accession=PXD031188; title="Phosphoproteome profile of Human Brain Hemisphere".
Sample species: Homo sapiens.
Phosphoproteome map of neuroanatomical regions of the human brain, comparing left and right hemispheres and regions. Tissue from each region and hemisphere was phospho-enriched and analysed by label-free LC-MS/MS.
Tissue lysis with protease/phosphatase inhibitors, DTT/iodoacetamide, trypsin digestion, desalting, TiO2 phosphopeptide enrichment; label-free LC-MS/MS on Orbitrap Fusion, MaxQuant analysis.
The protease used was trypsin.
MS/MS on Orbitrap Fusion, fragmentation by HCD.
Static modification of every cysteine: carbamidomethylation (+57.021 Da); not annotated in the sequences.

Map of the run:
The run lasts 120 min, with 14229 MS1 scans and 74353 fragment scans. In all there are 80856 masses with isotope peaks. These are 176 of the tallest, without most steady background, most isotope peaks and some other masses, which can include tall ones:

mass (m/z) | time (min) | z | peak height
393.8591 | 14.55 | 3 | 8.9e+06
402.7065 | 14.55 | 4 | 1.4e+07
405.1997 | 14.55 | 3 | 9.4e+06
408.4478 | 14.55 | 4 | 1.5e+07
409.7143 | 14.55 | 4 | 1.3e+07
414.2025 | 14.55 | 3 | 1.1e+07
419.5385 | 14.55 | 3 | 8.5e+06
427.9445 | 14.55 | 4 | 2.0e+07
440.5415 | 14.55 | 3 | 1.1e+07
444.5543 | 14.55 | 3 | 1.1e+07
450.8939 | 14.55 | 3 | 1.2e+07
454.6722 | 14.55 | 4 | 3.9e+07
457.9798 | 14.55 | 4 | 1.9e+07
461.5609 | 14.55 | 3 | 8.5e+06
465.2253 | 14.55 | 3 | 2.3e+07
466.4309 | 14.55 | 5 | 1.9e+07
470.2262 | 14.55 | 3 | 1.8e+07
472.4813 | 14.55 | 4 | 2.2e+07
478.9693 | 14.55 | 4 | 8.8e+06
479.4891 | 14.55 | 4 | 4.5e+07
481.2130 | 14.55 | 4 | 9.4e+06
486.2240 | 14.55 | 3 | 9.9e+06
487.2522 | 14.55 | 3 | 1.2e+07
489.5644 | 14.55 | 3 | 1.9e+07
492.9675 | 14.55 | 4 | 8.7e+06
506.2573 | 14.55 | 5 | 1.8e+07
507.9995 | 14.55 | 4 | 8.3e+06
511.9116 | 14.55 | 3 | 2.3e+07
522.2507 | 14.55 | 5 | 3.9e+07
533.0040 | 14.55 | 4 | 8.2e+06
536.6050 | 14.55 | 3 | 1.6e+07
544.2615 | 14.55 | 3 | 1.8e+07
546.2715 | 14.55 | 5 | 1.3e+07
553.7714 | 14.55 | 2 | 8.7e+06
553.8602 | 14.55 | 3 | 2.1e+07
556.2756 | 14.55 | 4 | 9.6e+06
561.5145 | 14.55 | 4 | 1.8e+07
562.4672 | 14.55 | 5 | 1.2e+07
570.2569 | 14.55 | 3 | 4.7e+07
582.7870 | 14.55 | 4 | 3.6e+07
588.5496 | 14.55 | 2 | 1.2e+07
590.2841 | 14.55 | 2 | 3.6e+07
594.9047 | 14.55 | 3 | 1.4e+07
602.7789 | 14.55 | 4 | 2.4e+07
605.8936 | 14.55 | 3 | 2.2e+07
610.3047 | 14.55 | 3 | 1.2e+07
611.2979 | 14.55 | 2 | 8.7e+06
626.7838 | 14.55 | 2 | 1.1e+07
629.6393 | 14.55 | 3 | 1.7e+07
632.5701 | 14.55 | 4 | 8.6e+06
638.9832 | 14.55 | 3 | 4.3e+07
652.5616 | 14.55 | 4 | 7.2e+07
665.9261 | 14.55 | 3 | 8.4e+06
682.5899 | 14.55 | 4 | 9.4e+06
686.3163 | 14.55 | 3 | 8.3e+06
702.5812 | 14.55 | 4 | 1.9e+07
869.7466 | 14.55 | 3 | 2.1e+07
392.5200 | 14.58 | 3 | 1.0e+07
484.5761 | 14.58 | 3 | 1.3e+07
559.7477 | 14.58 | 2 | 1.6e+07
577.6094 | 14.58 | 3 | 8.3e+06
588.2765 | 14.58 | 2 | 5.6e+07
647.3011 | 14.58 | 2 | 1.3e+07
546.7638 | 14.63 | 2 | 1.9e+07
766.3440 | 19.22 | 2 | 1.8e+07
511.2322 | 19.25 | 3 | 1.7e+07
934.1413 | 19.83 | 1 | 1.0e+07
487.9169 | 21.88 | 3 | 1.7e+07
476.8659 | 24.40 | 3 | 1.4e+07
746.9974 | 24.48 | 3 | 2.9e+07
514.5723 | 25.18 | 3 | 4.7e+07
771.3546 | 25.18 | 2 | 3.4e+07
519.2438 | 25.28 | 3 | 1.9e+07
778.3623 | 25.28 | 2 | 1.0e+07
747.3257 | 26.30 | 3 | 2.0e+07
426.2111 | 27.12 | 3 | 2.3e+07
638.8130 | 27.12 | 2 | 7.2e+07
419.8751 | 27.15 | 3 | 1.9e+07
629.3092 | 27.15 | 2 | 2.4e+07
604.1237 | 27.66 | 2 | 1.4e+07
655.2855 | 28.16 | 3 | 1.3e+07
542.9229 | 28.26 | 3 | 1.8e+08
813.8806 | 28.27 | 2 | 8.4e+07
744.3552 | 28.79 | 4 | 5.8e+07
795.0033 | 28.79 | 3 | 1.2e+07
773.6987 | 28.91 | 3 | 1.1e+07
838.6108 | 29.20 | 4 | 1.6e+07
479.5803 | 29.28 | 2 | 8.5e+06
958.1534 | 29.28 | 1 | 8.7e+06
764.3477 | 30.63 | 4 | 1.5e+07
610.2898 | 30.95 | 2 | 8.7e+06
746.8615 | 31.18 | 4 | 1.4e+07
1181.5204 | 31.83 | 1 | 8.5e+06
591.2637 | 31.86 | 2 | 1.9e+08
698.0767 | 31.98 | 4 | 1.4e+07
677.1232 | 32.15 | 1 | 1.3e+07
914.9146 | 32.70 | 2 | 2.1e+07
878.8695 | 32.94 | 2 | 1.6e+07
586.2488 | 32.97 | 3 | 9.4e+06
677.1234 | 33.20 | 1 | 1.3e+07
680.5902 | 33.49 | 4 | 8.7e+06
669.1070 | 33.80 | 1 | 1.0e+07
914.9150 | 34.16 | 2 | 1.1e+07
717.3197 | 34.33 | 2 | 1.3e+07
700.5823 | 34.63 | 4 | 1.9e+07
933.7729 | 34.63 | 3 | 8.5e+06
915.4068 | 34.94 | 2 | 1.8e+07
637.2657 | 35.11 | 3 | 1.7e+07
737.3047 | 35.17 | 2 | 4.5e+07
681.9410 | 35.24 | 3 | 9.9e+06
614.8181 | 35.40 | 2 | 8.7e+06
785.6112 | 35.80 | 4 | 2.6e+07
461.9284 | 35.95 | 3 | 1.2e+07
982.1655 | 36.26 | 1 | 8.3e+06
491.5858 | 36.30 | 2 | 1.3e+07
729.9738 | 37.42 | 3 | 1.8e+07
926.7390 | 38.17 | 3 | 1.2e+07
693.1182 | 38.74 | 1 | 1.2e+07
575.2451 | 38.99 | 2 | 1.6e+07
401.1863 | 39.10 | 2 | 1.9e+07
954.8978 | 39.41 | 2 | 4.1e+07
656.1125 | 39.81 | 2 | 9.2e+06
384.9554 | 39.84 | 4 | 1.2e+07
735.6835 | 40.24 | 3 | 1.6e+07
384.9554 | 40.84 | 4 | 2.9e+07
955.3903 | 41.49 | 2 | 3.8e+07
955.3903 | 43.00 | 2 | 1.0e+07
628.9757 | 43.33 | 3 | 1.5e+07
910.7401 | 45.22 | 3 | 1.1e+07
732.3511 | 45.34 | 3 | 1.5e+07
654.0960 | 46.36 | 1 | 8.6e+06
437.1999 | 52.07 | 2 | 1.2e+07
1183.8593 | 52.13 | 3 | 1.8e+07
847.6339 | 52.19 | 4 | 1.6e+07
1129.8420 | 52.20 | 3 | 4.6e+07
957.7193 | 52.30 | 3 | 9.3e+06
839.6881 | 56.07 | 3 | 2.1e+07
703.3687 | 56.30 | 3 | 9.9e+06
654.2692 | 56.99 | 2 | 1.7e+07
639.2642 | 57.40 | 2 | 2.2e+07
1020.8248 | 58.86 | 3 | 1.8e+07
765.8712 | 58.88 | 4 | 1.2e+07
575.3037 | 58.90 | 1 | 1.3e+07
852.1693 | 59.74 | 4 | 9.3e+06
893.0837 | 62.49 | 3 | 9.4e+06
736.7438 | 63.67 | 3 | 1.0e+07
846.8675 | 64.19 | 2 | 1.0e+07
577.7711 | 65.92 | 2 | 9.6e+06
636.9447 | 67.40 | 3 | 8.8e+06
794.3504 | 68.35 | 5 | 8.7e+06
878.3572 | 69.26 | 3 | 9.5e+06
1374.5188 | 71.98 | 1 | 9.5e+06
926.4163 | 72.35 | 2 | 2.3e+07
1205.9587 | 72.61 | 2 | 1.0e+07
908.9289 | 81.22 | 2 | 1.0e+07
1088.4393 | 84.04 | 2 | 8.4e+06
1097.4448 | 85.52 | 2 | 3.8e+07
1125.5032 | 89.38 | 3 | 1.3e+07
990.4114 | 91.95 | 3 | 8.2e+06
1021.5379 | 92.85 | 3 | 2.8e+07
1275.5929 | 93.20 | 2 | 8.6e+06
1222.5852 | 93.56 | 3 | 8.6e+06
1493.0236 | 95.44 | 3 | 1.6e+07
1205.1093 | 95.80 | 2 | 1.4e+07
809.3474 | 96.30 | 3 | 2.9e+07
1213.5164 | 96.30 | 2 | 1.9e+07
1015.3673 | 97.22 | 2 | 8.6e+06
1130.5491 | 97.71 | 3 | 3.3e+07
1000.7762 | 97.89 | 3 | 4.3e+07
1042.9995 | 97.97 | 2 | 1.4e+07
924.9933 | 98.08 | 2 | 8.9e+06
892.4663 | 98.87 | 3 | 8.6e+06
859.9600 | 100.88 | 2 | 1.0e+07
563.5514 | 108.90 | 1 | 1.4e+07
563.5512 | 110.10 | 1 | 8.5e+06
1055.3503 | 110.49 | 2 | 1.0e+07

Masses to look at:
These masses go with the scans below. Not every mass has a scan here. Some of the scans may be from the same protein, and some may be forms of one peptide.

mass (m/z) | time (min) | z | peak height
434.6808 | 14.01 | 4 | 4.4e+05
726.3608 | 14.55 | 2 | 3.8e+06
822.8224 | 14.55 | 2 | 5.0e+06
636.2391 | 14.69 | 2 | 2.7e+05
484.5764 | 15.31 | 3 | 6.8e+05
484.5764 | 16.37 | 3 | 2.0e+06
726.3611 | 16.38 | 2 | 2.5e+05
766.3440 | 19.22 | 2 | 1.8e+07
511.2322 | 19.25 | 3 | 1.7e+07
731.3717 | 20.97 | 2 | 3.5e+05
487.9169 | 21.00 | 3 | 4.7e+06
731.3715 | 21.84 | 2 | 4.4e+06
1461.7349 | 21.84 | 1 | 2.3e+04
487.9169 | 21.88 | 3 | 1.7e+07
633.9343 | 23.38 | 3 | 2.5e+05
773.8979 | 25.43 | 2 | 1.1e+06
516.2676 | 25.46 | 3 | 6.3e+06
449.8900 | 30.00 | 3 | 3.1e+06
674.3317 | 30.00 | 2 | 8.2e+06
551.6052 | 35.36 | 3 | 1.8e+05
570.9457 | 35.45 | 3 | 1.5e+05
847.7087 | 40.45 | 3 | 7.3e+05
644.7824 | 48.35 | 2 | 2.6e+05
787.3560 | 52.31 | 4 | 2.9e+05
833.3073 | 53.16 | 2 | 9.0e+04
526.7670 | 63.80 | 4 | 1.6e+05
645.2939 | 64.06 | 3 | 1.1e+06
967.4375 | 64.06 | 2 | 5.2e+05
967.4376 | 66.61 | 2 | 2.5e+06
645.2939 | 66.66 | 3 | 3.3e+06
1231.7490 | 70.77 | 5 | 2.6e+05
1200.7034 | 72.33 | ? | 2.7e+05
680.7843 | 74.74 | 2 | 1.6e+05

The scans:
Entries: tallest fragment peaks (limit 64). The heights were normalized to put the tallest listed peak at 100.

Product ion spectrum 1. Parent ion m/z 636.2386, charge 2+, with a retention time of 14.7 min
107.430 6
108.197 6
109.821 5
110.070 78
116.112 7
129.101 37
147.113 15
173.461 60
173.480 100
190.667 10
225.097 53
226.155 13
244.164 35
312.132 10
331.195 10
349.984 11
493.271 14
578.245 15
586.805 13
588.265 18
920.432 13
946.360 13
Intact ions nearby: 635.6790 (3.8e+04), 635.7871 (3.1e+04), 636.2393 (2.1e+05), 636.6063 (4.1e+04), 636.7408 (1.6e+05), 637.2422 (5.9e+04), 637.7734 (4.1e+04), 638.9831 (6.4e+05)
Sequences that fit:
1) HSSPS(+79.97)S(+79.97)PTSPK (prob. 35%)
2) HSS(+79.97)PSS(+79.97)PTSPK (prob. 25%)
3) HSSPSS(+79.97)PT(+79.97)SPK (prob. 10%)
4) HSSPSS(+79.97)PTS(+79.97)PK (prob. 5%)
5) anything else (prob. 25%)
Fragment ions (top candidate):
| m/z | ion |
|---|---|
| 110.070 | imm(H) |
| 129.101 | y1-H2O |
| 147.113 | y1 |
| 225.097 | b2 |
| 226.155 | y2-H2O |
| 244.164 | y2 |
| 312.132 | b3 |
| 331.195 | y3 |

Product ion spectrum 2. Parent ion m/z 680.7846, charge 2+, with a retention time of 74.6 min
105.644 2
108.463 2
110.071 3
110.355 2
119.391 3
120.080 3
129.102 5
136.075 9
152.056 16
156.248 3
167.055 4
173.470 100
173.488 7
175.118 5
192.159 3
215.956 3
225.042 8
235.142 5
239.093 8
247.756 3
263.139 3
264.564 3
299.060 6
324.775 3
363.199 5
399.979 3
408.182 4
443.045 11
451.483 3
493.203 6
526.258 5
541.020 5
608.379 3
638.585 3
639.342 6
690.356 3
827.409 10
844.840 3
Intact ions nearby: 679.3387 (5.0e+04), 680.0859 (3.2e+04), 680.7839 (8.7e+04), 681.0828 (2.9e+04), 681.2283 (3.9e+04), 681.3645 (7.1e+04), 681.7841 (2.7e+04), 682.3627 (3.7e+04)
Sequences that fit:
1) (-17.03)-QTGS(+79.97)PGMIYSTR (prob. 95%)
Fragment ions:
| m/z | ion |
|---|---|
| 136.075 | imm(Y) |
| 175.118 | y1 |
| 363.199 | y3 |
| 493.203 | b6-H3PO4 |
| 526.258 | y4 |
| 639.342 | y5 |
| 827.409 | y7 |

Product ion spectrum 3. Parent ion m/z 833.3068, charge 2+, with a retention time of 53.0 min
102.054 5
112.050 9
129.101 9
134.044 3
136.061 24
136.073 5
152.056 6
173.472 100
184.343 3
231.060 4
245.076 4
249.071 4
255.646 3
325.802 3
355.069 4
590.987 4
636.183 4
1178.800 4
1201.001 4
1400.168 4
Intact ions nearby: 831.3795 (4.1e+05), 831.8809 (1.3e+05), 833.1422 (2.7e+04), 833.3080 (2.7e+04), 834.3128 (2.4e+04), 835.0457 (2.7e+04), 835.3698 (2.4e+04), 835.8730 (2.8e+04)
Sequences that fit:
1) KYVIS(+79.97)DEEEEDDD (prob. 40%)
2) KY(+79.97)VISDEEEEDDD (prob. 15%)
3) anything else (prob. 45%)
Fragment ions (top candidate):
| m/z | ion |
|---|---|
| 102.054 | imm(E) |
| 134.044 | y1 |
| 231.060 | y2-H2O |
| 249.071 | y2 |

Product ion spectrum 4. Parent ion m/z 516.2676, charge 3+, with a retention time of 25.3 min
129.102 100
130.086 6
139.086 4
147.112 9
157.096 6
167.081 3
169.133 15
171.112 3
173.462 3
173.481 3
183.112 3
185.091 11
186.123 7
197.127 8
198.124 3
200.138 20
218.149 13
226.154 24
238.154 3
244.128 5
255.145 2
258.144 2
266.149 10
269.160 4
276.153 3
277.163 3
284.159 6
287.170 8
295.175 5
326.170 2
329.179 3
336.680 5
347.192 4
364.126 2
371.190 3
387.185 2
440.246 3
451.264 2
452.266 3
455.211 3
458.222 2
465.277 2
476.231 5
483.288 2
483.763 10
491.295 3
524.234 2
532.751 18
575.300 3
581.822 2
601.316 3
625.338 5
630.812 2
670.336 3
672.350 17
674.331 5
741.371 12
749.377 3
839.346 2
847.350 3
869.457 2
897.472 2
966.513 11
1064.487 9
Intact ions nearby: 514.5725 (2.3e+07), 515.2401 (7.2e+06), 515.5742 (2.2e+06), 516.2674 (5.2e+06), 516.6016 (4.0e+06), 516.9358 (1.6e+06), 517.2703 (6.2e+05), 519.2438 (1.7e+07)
Sequences that fit:
1) AKSPVPKS(+79.97)PVEEAK (prob. 99%)
Fragment ions:
| m/z | ion |
|---|---|
| 129.102 | y1-H2O |
| 130.086 | y1-NH3 |
| 147.112 | y1 |
| 157.096 | SP-CO internal |
| 167.081 | SP-H2O internal |
| 169.133 | PV-CO internal |
| 183.112 | b2-NH3 |
| 185.091 | SP internal |
| 197.127 | PV internal |
| 200.138 | b2 |
| 218.149 | y2 |
| 226.154 | PK internal |
| 266.149 | SPV-H2O internal |
| 269.160 | b3-H2O |
| 284.159 | SPV internal |
| 287.170 | b3 |
| 326.170 | PVE internal |
| 329.179 | y3-H2O |
| 336.680 | y6(2+) |
| 347.192 | y3 |
| 364.126 | S(+79.97)PV internal |
| 371.190 | y7-H3PO4(2+) |
| 455.211 | PVEE internal |
| 458.222 | y4-H2O |
| 465.277 | b5-H2O |
| 476.231 | y4 |
| 483.288 | b5 |
| 483.763 | y9-H3PO4(2+) |
| 524.234 | y9-NH3(2+) |
| 532.751 | y9(2+) |
| 575.300 | y5 |
| 581.822 | y11-H3PO4(2+) |
| 625.338 | y12-H3PO4(2+) |
| 630.812 | y11(2+) |
| 672.350 | y6 |
| 674.331 | y12(2+) |
| 741.371 | y7-H3PO4 |
| 839.346 | y7 |
| 966.513 | y9-H3PO4 |
| 1064.487 | y9 |

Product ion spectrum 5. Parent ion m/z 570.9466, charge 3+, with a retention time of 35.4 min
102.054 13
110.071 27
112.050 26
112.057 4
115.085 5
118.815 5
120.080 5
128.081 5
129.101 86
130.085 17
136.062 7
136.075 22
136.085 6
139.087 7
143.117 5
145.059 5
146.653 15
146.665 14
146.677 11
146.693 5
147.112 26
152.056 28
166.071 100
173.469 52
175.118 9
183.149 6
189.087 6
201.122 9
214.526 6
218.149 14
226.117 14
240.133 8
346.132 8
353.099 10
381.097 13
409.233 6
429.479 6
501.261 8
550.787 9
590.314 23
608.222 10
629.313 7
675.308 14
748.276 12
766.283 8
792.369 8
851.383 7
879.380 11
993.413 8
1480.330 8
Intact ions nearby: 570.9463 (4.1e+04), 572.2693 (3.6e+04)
Sequences that fit:
1) HY(+79.97)GGLTGLNKAETAAK (prob. 99%)
Fragment ions:
| m/z | ion |
|---|---|
| 102.054 | imm(E) |
| 110.071 | imm(H) |
| 129.101 | y1-H2O |
| 130.085 | y1-NH3 |
| 136.075 | imm(Y) |
| 147.112 | y1 |
| 201.122 | y2-NH3 |
| 218.149 | y2 |
| 346.132 | b6-H2O(2+) |
| 353.099 | a2 |
| 381.097 | b2 |
| 501.261 | y5-H2O |
| 590.314 | y6 |
| 608.222 | b5 |
| 748.276 | b7-H2O |
| 766.283 | b7 |
| 851.383 | a8 |
| 879.380 | b8 |
| 993.413 | b9 |

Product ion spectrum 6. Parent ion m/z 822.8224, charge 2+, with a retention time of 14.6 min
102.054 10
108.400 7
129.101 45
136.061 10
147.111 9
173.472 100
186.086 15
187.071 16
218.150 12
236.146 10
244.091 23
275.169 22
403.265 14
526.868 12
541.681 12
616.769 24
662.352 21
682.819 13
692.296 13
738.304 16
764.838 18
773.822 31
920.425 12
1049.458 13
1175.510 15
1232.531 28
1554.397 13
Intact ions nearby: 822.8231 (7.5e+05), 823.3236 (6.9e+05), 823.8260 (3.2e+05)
Sequences that fit:
1) AGGEGGS(+79.97)EEEGSDKGAK (prob. 99%)
Fragment ions:
| m/z | ion |
|---|---|
| 102.054 | imm(E) |
| 129.101 | y1-H2O |
| 147.111 | y1 |
| 186.086 | b3 |
| 187.071 | GE internal |
| 218.150 | y2 |
| 244.091 | GGE internal |
| 275.169 | y3 |
| 403.265 | y4 |
| 616.769 | y13-H3PO4(2+) |
| 662.352 | y7 |
| 738.304 | y16-H3PO4(2+) |
| 773.822 | parent-H3PO4(2+) |
| 920.425 | y9 |
| 1049.458 | y10 |
| 1175.510 | y12-H3PO4 |
| 1232.531 | y13-H3PO4 |

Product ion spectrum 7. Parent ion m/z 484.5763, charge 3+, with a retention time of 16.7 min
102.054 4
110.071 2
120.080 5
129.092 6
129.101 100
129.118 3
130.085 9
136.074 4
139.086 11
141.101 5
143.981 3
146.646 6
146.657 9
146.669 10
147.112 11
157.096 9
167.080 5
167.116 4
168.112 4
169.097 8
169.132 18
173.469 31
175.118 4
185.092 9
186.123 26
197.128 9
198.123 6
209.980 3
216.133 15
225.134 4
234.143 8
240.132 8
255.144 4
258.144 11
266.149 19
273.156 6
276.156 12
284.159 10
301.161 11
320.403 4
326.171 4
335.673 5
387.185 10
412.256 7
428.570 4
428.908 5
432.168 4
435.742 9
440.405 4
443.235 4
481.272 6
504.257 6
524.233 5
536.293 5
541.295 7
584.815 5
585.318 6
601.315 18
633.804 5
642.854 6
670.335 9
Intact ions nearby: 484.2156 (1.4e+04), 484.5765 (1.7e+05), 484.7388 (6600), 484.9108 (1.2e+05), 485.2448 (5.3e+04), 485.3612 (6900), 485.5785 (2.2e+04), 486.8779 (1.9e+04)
Sequences that fit:
1) GKSPVSKS(+79.97)PVEEK (prob. 95%)
Fragment ions:
| m/z | ion |
|---|---|
| 102.054 | imm(E) |
| 129.101 | y1-H2O |
| 130.085 | y1-NH3 |
| 147.112 | y1 |
| 168.112 | b2-H2O |
| 169.097 | b2-NH3 |
| 186.123 | b2 |
| 255.144 | b3-H2O |
| 258.144 | y2-H2O |
| 266.149 | SPV-H2O internal |
| 273.156 | b3 |
| 276.156 | y2 |
| 284.159 | SPV internal |
| 301.161 | y5(2+) |
| 326.171 | PVE internal |
| 335.673 | y6-H3PO4(2+) |
| 387.185 | y3-H2O |
| 412.256 | KSPV internal |
| 443.235 | y8-H3PO4(2+) |
| 504.257 | y4 |
| 541.295 | y10-H3PO4(2+) |
| 584.815 | y11-H3PO4(2+) |
| 585.318 | y11-H3PO4(2+)+i |
| 601.315 | y5 |
| 633.804 | y11(2+) |
| 670.335 | y6-H3PO4 |

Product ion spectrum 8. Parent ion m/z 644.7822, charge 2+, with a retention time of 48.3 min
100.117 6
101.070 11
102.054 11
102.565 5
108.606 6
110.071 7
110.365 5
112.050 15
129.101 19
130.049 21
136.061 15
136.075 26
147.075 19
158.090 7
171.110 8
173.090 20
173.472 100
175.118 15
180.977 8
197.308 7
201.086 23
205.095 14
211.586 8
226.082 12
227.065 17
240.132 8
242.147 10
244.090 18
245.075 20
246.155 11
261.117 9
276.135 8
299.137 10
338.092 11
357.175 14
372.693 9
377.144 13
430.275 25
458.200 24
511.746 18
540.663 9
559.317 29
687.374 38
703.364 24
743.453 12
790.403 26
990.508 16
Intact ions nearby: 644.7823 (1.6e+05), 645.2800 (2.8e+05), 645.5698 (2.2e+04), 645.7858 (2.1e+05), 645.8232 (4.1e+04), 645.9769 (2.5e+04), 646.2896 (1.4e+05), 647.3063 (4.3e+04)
Sequences that fit:
1) EAAS(+79.97)YQEALAR (prob. 95%)
Fragment ions:
| m/z | ion |
|---|---|
| 101.070 | imm(Q) |
| 102.054 | a1 |
| 136.075 | imm(Y) |
| 158.090 | y1-NH3 |
| 173.090 | a2 |
| 175.118 | y1 |
| 201.086 | b2 |
| 246.155 | y2 |
| 430.275 | y4 |
| 559.317 | y5 |
| 687.374 | y6 |

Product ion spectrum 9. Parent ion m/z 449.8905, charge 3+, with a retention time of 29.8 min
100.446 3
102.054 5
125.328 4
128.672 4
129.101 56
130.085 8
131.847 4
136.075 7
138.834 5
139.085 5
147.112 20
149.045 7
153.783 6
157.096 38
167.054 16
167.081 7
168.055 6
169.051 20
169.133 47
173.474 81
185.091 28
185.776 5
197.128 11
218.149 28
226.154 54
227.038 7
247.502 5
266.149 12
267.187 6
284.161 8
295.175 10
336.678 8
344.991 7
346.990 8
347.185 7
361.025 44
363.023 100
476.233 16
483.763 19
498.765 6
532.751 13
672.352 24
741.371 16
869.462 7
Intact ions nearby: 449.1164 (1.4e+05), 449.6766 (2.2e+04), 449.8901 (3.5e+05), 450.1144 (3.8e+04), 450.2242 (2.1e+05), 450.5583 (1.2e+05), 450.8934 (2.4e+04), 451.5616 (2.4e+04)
Against scan 4, this peptide measures about 199.13 Da lighter. Recurring here: that scan's y1, y2, y4, y6, y6(2+) and y9(2+). Shifted by that mass: that scan's b5 to 284.161 (b3 here).
Sequences that fit:
1) SPVPKS(+79.97)PVEEAK (prob. 99%)
Fragment ions:
| m/z | ion |
|---|---|
| 102.054 | imm(E) |
| 129.101 | y1-H2O |
| 130.085 | y1-NH3 |
| 147.112 | y1 |
| 157.096 | a2 |
| 167.081 | b2-H2O |
| 185.091 | b2 |
| 218.149 | y2 |
| 266.149 | b3-H2O |
| 284.161 | b3 |
| 336.678 | y6(2+) |
| 476.233 | y4 |
| 483.763 | y9-H3PO4(2+) |
| 532.751 | y9(2+) |
| 672.352 | y6 |
| 741.371 | y7-H3PO4 |
| 869.462 | y8-H3PO4 |

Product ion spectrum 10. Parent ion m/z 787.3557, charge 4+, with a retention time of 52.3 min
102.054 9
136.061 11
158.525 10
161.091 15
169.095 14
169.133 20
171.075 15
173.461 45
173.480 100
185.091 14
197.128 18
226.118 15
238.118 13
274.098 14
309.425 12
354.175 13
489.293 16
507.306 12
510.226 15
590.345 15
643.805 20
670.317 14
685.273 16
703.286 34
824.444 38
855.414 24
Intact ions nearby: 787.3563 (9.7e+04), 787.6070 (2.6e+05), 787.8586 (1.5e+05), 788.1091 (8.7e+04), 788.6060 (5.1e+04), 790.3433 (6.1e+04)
Sequences that fit:
1) TSADAQEPASPVVS(+79.97)PQQSPPTS(+79.97)PHTWRK (prob. 20%)
2) TSADAQEPAS(+79.97)PVVSPQQSPPTS(+79.97)PHTWRK (prob. 15%)
3) TSADAQEPASPVVSPQQS(+79.97)PPTS(+79.97)PHTWRK (prob. 10%)
4) anything else (prob. 55%)
Fragment ions (top candidate):
| m/z | ion |
|---|---|
| 102.054 | imm(E) |
| 161.091 | a2 |
| 171.075 | b2-H2O |
| 354.175 | PQQ internal |
| 489.293 | y3 |
| 590.345 | y4 |
| 643.805 | y10(2+) |
| 685.273 | b7-H2O |
| 703.286 | b7 |
| 824.444 | y6 |

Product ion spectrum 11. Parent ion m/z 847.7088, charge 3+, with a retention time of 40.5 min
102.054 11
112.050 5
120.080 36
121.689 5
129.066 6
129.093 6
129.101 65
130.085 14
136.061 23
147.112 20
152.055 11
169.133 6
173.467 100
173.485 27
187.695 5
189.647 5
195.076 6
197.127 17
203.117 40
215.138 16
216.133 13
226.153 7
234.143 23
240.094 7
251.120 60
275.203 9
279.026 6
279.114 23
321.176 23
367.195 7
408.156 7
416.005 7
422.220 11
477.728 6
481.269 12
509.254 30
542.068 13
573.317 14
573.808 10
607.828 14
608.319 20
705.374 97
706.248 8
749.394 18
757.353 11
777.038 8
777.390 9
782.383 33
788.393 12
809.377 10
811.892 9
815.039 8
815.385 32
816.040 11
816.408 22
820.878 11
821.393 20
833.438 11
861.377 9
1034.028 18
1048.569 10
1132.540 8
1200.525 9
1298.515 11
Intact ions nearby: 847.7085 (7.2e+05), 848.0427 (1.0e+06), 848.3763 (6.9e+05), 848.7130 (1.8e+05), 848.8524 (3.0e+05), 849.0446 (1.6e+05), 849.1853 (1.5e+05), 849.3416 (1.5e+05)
Sequences that fit:
1) FMEQSRS(+79.97)PSVS(+79.97)PSKQPVSTSSK (prob. 65%)
2) FMEQS(+79.97)RSPSVS(+79.97)PSKQPVSTSSK (prob. 20%)
3) FMEQSRS(+79.97)PS(+79.97)VSPSKQPVSTSSK (prob. 5%)
Fragment ions (top candidate):
| m/z | ion |
|---|---|
| 102.054 | imm(E) |
| 120.080 | imm(F) |
| 129.101 | y1-H2O |
| 130.085 | y1-NH3 |
| 147.112 | y1 |
| 169.133 | PV-CO internal |
| 197.127 | PV internal |
| 216.133 | y2-H2O |
| 234.143 | y2 |
| 251.120 | a2 |
| 279.114 | b2 |
| 321.176 | y3 |
| 408.156 | b3 |
| 422.220 | y4 |
| 481.269 | y9(2+) |
| 509.254 | y5 |
| 573.317 | y11(2+) |
| 607.828 | y12-H3PO4(2+) |
| 608.319 | y6 |
| 705.374 | y7 |
| 749.394 | y15-H3PO4(2+) |
| 815.039 | parent-H3PO4(3+) |
| 816.408 | y8-NH3 |
| 833.438 | y8 |
| 1048.569 | y10 |
| 1298.515 | b11-H3PO4 |

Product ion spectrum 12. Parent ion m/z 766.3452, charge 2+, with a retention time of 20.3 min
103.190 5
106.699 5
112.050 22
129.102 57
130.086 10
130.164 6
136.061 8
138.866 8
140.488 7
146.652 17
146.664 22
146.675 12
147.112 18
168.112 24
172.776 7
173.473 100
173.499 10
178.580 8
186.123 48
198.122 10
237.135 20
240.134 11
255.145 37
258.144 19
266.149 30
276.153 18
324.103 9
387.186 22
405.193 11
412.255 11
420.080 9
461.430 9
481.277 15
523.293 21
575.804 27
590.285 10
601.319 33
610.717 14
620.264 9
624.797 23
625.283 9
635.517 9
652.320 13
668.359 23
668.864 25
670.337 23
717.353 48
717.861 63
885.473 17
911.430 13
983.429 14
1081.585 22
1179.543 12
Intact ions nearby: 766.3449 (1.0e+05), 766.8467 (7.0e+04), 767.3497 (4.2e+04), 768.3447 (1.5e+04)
Compared with scan 7, the neutral mass is about 79.97 Da heavier. The peaks in common include scan 7's b2, y1, y2 and y5.
Sequences that fit:
1) GKS(+79.97)PVSKS(+79.97)PVEEK (prob. 98%)
Fragment ions:
| m/z | ion |
|---|---|
| 129.102 | y1-H2O |
| 130.086 | y1-NH3 |
| 147.112 | y1 |
| 168.112 | b2-H2O |
| 186.123 | b2 |
| 255.145 | b3-H3PO4 |
| 258.144 | y2-H2O |
| 276.153 | y2 |
| 387.186 | y3-H2O |
| 405.193 | y3 |
| 412.255 | PVSK internal |
| 590.285 | y10(2+) |
| 601.319 | y5 |
| 620.264 | b11-NH3(2+) |
| 624.797 | y11-H3PO4(2+) |
| 670.337 | y6-H3PO4 |
| 717.353 | parent-H3PO4(2+) |
| 717.861 | parent-H3PO4(2+)+i |
| 885.473 | y8-H3PO4 |
| 983.429 | y8 |
| 1081.585 | y10-H3PO4 |
| 1179.543 | y10 |

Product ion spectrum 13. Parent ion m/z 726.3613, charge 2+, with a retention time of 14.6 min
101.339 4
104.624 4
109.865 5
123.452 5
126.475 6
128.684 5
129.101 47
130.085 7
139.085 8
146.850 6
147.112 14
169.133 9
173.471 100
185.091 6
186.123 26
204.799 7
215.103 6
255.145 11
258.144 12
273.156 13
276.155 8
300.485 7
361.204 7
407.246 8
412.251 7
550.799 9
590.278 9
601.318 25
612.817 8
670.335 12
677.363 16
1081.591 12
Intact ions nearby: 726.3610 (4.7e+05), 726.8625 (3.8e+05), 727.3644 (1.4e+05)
Same neutral mass as scan 7, in a different charge state, but 2 min earlier. The peaks in common include that scan's b2, b3, y1, y2 and y5.
Sequences that fit:
1) GKSPVSKS(+79.97)PVEEK (prob. 95%)
Fragment ions:
| m/z | ion |
|---|---|
| 129.101 | y1-H2O |
| 130.085 | y1-NH3 |
| 147.112 | y1 |
| 186.123 | b2 |
| 255.145 | b3-H2O |
| 258.144 | y2-H2O |
| 273.156 | b3 |
| 276.155 | y2 |
| 412.251 | KSPV internal |
| 590.278 | y10(2+) |
| 601.318 | y5 |
| 670.335 | y6-H3PO4 |
| 677.363 | parent-H3PO4(2+) |
| 1081.591 | y10-H3PO4 |

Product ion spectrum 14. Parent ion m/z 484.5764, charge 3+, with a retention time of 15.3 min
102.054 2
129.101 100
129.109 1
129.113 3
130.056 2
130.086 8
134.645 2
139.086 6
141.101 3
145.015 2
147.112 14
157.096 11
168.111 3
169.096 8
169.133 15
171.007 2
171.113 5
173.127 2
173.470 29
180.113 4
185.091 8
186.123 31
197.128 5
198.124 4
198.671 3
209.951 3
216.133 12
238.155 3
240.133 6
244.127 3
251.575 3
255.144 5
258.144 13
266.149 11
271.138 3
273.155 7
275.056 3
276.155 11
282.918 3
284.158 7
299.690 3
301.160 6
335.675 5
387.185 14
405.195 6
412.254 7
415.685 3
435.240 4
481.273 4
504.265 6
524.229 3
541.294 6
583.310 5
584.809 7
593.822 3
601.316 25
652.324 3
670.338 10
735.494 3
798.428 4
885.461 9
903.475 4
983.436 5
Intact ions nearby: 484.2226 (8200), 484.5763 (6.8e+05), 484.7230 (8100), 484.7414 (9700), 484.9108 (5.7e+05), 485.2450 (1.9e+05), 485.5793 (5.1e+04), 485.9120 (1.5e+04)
The same precursor as scan 7. Shared peaks include that scan's b2, b3, y1, y2, y4, y5 and y5(2+).
Sequences that fit:
1) GKSPVSKS(+79.97)PVEEK (prob. 98%)
Fragment ions:
| m/z | ion |
|---|---|
| 102.054 | imm(E) |
| 129.101 | y1-H2O |
| 130.086 | y1-NH3 |
| 147.112 | y1 |
| 157.096 | SP-CO internal |
| 168.111 | b2-H2O |
| 169.096 | b2-NH3 |
| 169.133 | PV-CO internal |
| 185.091 | SP internal |
| 186.123 | b2 |
| 197.128 | PV internal |
| 198.124 | KS-H2O internal |
| 216.133 | KS internal |
| 255.144 | b3-H2O |
| 258.144 | y2-H2O |
| 266.149 | SPV-H2O internal |
| 273.155 | b3 |
| 276.155 | y2 |
| 284.158 | SPV internal |
| 301.160 | y5(2+) |
| 335.675 | y6-H3PO4(2+) |
| 387.185 | y3-H2O |
| 405.195 | y3 |
| 412.254 | KSPV internal |
| 504.265 | y4 |
| 541.294 | y10-H3PO4(2+) |
| 583.310 | y5-H2O |
| 584.809 | y11-H3PO4(2+) |
| 601.316 | y5 |
| 670.338 | y6-H3PO4 |
| 798.428 | y7-H3PO4 |
| 885.461 | y8-H3PO4 |
| 983.436 | y8 |

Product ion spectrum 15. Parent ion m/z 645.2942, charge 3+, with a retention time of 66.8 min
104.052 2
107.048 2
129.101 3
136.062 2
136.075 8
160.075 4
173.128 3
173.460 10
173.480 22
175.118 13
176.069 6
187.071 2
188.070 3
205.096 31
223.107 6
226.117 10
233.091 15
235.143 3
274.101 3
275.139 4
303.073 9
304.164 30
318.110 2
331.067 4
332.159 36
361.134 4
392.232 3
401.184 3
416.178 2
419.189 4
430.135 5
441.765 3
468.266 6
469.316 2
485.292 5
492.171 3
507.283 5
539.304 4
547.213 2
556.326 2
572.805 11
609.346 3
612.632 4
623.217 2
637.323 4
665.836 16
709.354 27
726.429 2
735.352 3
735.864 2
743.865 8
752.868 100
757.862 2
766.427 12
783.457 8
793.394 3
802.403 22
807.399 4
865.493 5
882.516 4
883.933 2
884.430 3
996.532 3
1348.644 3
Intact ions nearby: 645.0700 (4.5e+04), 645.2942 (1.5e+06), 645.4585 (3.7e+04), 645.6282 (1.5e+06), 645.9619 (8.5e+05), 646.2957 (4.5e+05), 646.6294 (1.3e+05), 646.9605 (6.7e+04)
Sequences that fit:
1) S(+79.97)YVSSGEMMVGGLAPGRR (prob. 99%)
Fragment ions:
| m/z | ion |
|---|---|
| 104.052 | imm(M) |
| 136.075 | imm(Y) |
| 175.118 | y1 |
| 187.071 | GE internal |
| 226.117 | APG internal |
| 233.091 | b2-H3PO4 |
| 274.101 | SGE internal |
| 303.073 | a2 |
| 318.110 | GEM internal |
| 331.067 | b2 |
| 332.159 | b3-H3PO4 |
| 361.134 | SSGE internal |
| 392.232 | y8(2+) |
| 419.189 | b4-H3PO4 |
| 430.135 | b3 |
| 441.765 | y9(2+) |
| 468.266 | y4-NH3 |
| 485.292 | y4 |
| 507.283 | y10(2+) |
| 539.304 | y5-NH3 |
| 556.326 | y5 |
| 572.805 | y11(2+) |
| 612.632 | parent-H3PO4(3+) |
| 637.323 | y12(2+) |
| 665.836 | y13(2+) |
| 709.354 | y14(2+) |
| 726.429 | y7 |
| 743.865 | y15-H2O(2+) |
| 752.868 | y15(2+) |
| 766.427 | y8-NH3 |
| 783.457 | y8 |
| 793.394 | y16-H2O(2+) |
| 802.403 | y16(2+) |
| 865.493 | y9-NH3 |
| 882.516 | y9 |
| 883.933 | y17(2+) |
| 884.430 | y17(2+)+i |
| 996.532 | y10-NH3 |

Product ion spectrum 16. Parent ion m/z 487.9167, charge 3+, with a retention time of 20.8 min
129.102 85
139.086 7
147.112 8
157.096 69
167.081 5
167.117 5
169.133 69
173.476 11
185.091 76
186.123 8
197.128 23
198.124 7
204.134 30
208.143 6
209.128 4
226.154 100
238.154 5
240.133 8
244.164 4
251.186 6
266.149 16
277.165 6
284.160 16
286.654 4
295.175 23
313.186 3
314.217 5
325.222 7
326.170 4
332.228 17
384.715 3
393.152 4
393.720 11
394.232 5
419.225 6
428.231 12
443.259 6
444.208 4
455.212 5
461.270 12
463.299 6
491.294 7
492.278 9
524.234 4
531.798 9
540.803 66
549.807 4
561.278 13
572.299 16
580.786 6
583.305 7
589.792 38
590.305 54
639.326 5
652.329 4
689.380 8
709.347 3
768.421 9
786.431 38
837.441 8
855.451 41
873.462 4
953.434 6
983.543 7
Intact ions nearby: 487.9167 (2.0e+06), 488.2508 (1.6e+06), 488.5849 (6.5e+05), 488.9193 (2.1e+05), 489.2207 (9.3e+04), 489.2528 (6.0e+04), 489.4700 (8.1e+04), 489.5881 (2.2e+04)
Sequences that fit:
1) SPVPKS(+79.97)PVEEKGK (prob. 99%)
Fragment ions:
| m/z | ion |
|---|---|
| 129.102 | y1-H2O |
| 147.112 | y1 |
| 157.096 | a2 |
| 167.081 | b2-H2O |
| 169.133 | PV-CO internal |
| 185.091 | b2 |
| 186.123 | y2-H2O |
| 197.128 | PV internal |
| 204.134 | y2 |
| 226.154 | PK internal |
| 266.149 | b3-H2O |
| 284.160 | b3 |
| 286.654 | y5-H2O(2+) |
| 314.217 | y3-H2O |
| 325.222 | VPK internal |
| 326.170 | PVE internal |
| 332.228 | y3 |
| 384.715 | y7-H2O(2+) |
| 393.152 | PKS(+79.97) internal |
| 393.720 | y7(2+) |
| 428.231 | y8-H3PO4(2+) |
| 443.259 | y4-H2O |
| 444.208 | EEKG internal |
| 455.212 | PVEE internal |
| 461.270 | y4 |
| 491.294 | b5-H2O |
| 492.278 | b5-NH3 |
| 540.803 | y10-H3PO4(2+) |
| 572.299 | y5-H2O |
| 580.786 | y10-H2O(2+) |
| 583.305 | PVEEK internal |
| 589.792 | y10(2+) |
| 639.326 | y11(2+) |
| 689.380 | y6 |
| 768.421 | y7-H2O |
| 786.431 | y7 |
| 855.451 | y8-H3PO4 |
| 953.434 | y8 |
| 983.543 | y9-H3PO4 |

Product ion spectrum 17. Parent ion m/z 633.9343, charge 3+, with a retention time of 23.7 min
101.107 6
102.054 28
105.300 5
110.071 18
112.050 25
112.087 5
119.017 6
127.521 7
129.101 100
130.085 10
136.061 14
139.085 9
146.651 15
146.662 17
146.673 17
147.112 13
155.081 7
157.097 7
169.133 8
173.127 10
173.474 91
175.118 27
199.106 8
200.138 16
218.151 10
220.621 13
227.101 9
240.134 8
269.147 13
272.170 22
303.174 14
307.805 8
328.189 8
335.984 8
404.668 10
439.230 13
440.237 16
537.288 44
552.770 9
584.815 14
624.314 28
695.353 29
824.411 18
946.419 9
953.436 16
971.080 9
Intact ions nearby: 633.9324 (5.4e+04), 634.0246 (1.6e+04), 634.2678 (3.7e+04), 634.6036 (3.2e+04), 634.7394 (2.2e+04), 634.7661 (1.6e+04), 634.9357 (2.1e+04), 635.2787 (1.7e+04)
Sequences that fit:
1) LSEHSS(+79.97)PEEEASPHQR (prob. 55%)
2) LSEHS(+79.97)SPEEEASPHQR (prob. 20%)
3) LS(+79.97)EHSSPEEEASPHQR (prob. 20%)
Fragment ions (top candidate):
| m/z | ion |
|---|---|
| 102.054 | imm(E) |
| 110.071 | imm(H) |
| 112.087 | imm(R-NH3) |
| 173.127 | a2 |
| 175.118 | y1 |
| 220.621 | y3(2+) |
| 269.147 | y4(2+) |
| 303.174 | y2 |
| 440.237 | y3 |
| 537.288 | y4 |
| 624.314 | y5 |
| 695.353 | y6 |
| 953.436 | y8 |

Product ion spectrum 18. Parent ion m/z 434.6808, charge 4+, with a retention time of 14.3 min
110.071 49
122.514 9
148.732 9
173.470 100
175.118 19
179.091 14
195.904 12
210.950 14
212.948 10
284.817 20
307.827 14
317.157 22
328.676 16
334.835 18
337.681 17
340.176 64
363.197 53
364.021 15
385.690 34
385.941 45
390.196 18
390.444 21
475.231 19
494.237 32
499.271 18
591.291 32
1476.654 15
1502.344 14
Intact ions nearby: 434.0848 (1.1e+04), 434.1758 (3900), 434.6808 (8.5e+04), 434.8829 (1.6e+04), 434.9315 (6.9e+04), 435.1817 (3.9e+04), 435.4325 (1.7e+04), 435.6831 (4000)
Sequences that fit:
1) RRHS(+79.97)HSHS(+79.97)PMSTR (prob. 45%)
2) RRHSHS(+79.97)HS(+79.97)PMSTR (prob. 35%)
3) RRHS(+79.97)HS(+79.97)HSPMSTR (prob. 5%)
Fragment ions (top candidate):
| m/z | ion |
|---|---|
| 110.071 | imm(H) |
| 175.118 | y1 |
| 328.676 | b5-H3PO4(2+) |
| 363.197 | y3 |
| 494.237 | y4 |
| 591.291 | y5 |

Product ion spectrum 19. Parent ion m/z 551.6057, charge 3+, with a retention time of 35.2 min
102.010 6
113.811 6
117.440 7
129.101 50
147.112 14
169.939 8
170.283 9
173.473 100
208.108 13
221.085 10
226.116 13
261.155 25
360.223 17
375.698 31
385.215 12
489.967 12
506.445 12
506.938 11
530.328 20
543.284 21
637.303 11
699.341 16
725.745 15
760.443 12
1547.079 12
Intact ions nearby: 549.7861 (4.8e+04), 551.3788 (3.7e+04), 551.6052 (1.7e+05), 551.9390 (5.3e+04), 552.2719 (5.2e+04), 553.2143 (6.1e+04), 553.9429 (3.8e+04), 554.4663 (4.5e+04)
Sequences that fit:
1) LDRTGSS(+79.97)PTQGIVNK (prob. 75%)
2) LDRTGS(+79.97)SPTQGIVNK (prob. 15%)
Fragment ions (top candidate):
| m/z | ion |
|---|---|
| 129.101 | y1-H2O |
| 147.112 | y1 |
| 261.155 | y2 |
| 360.223 | y3 |
| 385.215 | b3 |
| 530.328 | y5 |
| 543.284 | b5 |
| 699.341 | b7-H3PO4 |

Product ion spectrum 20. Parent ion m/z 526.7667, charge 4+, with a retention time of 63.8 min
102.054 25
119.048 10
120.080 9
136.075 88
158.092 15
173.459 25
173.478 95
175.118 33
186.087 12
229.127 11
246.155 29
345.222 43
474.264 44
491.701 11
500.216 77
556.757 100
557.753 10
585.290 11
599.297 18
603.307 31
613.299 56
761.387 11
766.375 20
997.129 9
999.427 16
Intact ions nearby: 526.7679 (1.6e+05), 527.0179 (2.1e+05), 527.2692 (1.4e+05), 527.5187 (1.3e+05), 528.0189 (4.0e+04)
Sequences that fit:
1) NAEFDRHELLIYEEVAR (prob. 99%)
Fragment ions:
| m/z | ion |
|---|---|
| 102.054 | imm(E) |
| 120.080 | imm(F) |
| 136.075 | imm(Y) |
| 158.092 | a2 |
| 175.118 | y1 |
| 186.087 | b2 |
| 229.127 | y2-NH3 |
| 246.155 | y2 |
| 345.222 | y3 |
| 474.264 | y4 |
| 491.701 | b8-NH3(2+) |
| 500.216 | b8(2+) |
| 556.757 | b9(2+) |
| 603.307 | y5 |
| 613.299 | b10(2+) |
| 766.375 | y6 |
| 999.427 | b8 |

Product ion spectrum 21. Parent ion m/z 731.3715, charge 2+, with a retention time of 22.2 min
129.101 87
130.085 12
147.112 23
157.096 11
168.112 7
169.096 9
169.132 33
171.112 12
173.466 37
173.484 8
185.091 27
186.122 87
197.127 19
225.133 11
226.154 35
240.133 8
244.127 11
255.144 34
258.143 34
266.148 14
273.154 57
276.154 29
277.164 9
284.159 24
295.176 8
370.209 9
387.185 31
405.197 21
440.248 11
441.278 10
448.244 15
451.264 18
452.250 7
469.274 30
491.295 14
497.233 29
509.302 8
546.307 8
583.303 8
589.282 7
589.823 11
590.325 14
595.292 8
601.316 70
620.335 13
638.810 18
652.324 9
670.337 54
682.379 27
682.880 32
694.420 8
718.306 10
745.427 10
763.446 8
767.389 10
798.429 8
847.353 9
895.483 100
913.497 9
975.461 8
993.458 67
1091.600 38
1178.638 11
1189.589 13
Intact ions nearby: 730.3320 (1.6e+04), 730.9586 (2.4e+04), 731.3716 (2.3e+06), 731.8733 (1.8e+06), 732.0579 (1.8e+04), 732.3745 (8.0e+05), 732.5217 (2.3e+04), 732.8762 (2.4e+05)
Sequences that fit:
1) GKSPVPKS(+79.97)PVEEK (prob. 99%)
Fragment ions:
| m/z | ion |
|---|---|
| 129.101 | y1-H2O |
| 130.085 | y1-NH3 |
| 147.112 | y1 |
| 157.096 | SP-CO internal |
| 168.112 | b2-H2O |
| 169.096 | b2-NH3 |
| 169.132 | PV-CO internal |
| 185.091 | SP internal |
| 186.122 | b2 |
| 197.127 | PV internal |
| 226.154 | PK internal |
| 255.144 | b3-H2O |
| 258.143 | y2-H2O |
| 266.148 | SPV-H2O internal |
| 273.154 | b3 |
| 276.154 | y2 |
| 284.159 | SPV internal |
| 370.209 | b4 |
| 387.185 | y3-H2O |
| 405.197 | y3 |
| 441.278 | a5 |
| 448.244 | y8-H3PO4(2+) |
| 451.264 | b5-H2O |
| 452.250 | b5-NH3 |
| 469.274 | b5 |
| 497.233 | y8(2+) |
| 546.307 | y10-H3PO4(2+) |
| 583.303 | y5-H2O |
| 589.823 | y11-H3PO4(2+) |
| 590.325 | y11-H3PO4(2+)+i |
| 595.292 | y10(2+) |
| 601.316 | y5 |
| 638.810 | y11(2+) |
| 670.337 | y6-H3PO4 |
| 682.379 | parent-H3PO4(2+) |
| 682.880 | parent-H3PO4(2+)+i |
| 694.420 | b7 |
| 763.446 | b8-H3PO4 |
| 798.429 | y7-H3PO4 |
| 895.483 | y8-H3PO4 |
| 993.458 | y8 |
| 1091.600 | y10-H3PO4 |
| 1178.638 | y11-H3PO4 |
| 1189.589 | y10 |

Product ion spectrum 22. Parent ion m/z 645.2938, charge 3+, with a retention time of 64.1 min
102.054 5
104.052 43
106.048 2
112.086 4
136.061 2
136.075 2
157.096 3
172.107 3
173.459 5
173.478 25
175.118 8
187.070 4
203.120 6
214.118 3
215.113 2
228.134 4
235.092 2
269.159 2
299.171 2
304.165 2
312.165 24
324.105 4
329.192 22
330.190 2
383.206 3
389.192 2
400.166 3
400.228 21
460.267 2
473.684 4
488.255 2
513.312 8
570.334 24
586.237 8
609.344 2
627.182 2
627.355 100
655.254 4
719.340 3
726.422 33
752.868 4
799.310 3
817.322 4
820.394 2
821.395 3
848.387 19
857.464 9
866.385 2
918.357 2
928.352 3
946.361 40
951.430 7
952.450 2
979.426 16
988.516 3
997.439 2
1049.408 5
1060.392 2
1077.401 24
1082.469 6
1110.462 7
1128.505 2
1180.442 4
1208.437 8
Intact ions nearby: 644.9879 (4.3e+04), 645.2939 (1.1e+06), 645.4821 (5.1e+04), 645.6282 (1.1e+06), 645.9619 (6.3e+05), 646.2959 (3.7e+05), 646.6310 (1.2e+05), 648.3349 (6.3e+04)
Sequences that fit:
1) RS(+79.97)YVSSGEMMVGGLAPGR (prob. 99%)
Fragment ions:
| m/z | ion |
|---|---|
| 102.054 | imm(E) |
| 104.052 | imm(M) |
| 112.086 | imm(R-NH3) |
| 136.075 | imm(Y) |
| 157.096 | VG internal |
| 175.118 | y1 |
| 187.070 | GE internal |
| 214.118 | VGG internal |
| 215.113 | y2-NH3 |
| 228.134 | GGL internal |
| 299.171 | GGLA internal |
| 312.165 | y3-NH3 |
| 324.105 | b2 |
| 329.192 | y3 |
| 383.206 | y4-NH3 |
| 389.192 | b3-H3PO4 |
| 400.228 | y4 |
| 473.684 | b8(2+) |
| 488.255 | b4-H3PO4 |
| 513.312 | y5 |
| 570.334 | y6 |
| 586.237 | b4 |
| 627.355 | y7 |
| 655.254 | b5-H2O |
| 719.340 | b7-H3PO4 |
| 726.422 | y8 |
| 799.310 | b7-H2O |
| 817.322 | b7 |
| 848.387 | b8-H3PO4 |
| 857.464 | y9 |
| 928.352 | b8-H2O |
| 946.361 | b8 |
| 979.426 | b9-H3PO4 |
| 1049.408 | a9 |
| 1077.401 | b9 |
| 1110.462 | b10-H3PO4 |
| 1180.442 | a10 |
| 1208.437 | b10 |

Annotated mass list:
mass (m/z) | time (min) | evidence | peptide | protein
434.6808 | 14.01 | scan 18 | RRHS(+79.97)HSHS(+79.97)PMSTR (site uncertain) | TRA2B
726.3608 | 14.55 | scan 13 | GKSPVSKS(+79.97)PVEEK | NEFM
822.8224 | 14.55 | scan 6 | AGGEGGS(+79.97)EEEGSDKGAK | NEFM
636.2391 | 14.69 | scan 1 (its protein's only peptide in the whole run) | HSSPS(+79.97)S(+79.97)PTSPK (only a guess) | CDK14, if the peptide is right (rests on one peptide)
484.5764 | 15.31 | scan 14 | GKSPVSKS(+79.97)PVEEK | NEFM
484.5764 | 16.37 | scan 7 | GKSPVSKS(+79.97)PVEEK | NEFM
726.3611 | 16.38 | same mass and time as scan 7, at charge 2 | GKSPVSKS(+79.97)PVEEK | NEFM
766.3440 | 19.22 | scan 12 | GKS(+79.97)PVSKS(+79.97)PVEEK | NEFM
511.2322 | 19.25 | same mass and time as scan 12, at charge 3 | GKS(+79.97)PVSKS(+79.97)PVEEK | NEFM
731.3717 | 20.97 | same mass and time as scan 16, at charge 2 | SPVPKS(+79.97)PVEEKGK | NEFM
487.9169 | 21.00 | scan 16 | SPVPKS(+79.97)PVEEKGK | NEFM
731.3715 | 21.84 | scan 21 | GKSPVPKS(+79.97)PVEEK | NEFM
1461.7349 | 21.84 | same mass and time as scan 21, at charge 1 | GKSPVPKS(+79.97)PVEEK | NEFM
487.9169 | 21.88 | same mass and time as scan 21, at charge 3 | GKSPVPKS(+79.97)PVEEK | NEFM
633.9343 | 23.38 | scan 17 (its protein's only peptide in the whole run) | LSEHSS(+79.97)PEEEASPHQR (site uncertain) | PPP1R1B (rests on one peptide)
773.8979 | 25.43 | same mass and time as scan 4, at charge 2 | AKSPVPKS(+79.97)PVEEAK | NEFM
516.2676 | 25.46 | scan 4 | AKSPVPKS(+79.97)PVEEAK | NEFM
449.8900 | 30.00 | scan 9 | SPVPKS(+79.97)PVEEAK | NEFM
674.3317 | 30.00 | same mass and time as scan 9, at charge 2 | SPVPKS(+79.97)PVEEAK | NEFM
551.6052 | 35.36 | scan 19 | LDRTGSS(+79.97)PTQGIVNK (site uncertain) | MAPK8IP3
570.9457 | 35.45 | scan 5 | HY(+79.97)GGLTGLNKAETAAK | PGAM1 (or a close relative)
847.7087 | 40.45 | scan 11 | FMEQSRS(+79.97)PSVS(+79.97)PSKQPVSTSSK (site uncertain) | VPS50
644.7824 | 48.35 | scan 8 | EAAS(+79.97)YQEALAR | GFAP
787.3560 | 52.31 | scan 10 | TSADAQEPASPVVS(+79.97)PQQSPPTS(+79.97)PHTWRK (only a guess) | REPS1, if the peptide is right
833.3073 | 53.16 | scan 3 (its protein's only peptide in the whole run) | KYVIS(+79.97)DEEEEDDD (only a guess) | LEO1, if the peptide is right (rests on one peptide)
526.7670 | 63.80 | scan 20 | NAEFDRHELLIYEEVAR | MPP2
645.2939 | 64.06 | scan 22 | RS(+79.97)YVSSGEMMVGGLAPGR | GFAP
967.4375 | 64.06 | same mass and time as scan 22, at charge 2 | RS(+79.97)YVSSGEMMVGGLAPGR | GFAP
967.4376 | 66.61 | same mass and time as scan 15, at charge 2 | S(+79.97)YVSSGEMMVGGLAPGRR | GFAP
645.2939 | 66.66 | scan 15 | S(+79.97)YVSSGEMMVGGLAPGRR | GFAP
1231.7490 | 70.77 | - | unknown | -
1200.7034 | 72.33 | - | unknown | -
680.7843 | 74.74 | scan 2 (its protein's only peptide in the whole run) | (-17.03)-QTGS(+79.97)PGMIYSTR | KCNAB2 (rests on one peptide)

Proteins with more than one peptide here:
- Scans 4, 6, 7, 9, 12, 13, 14, 16 and 21: 6 peptides of Neurofilament medium polypeptide (NEFM, P07197). These scans cover residues 615-638, 665-691 and 777-793 of its 916 residues.
- Scans 8, 15 and 22: 3 peptides of Glial fibrillary acidic protein (GFAP, P14136). These scans cover residues 12-30 and 320-330 of its 432 residues.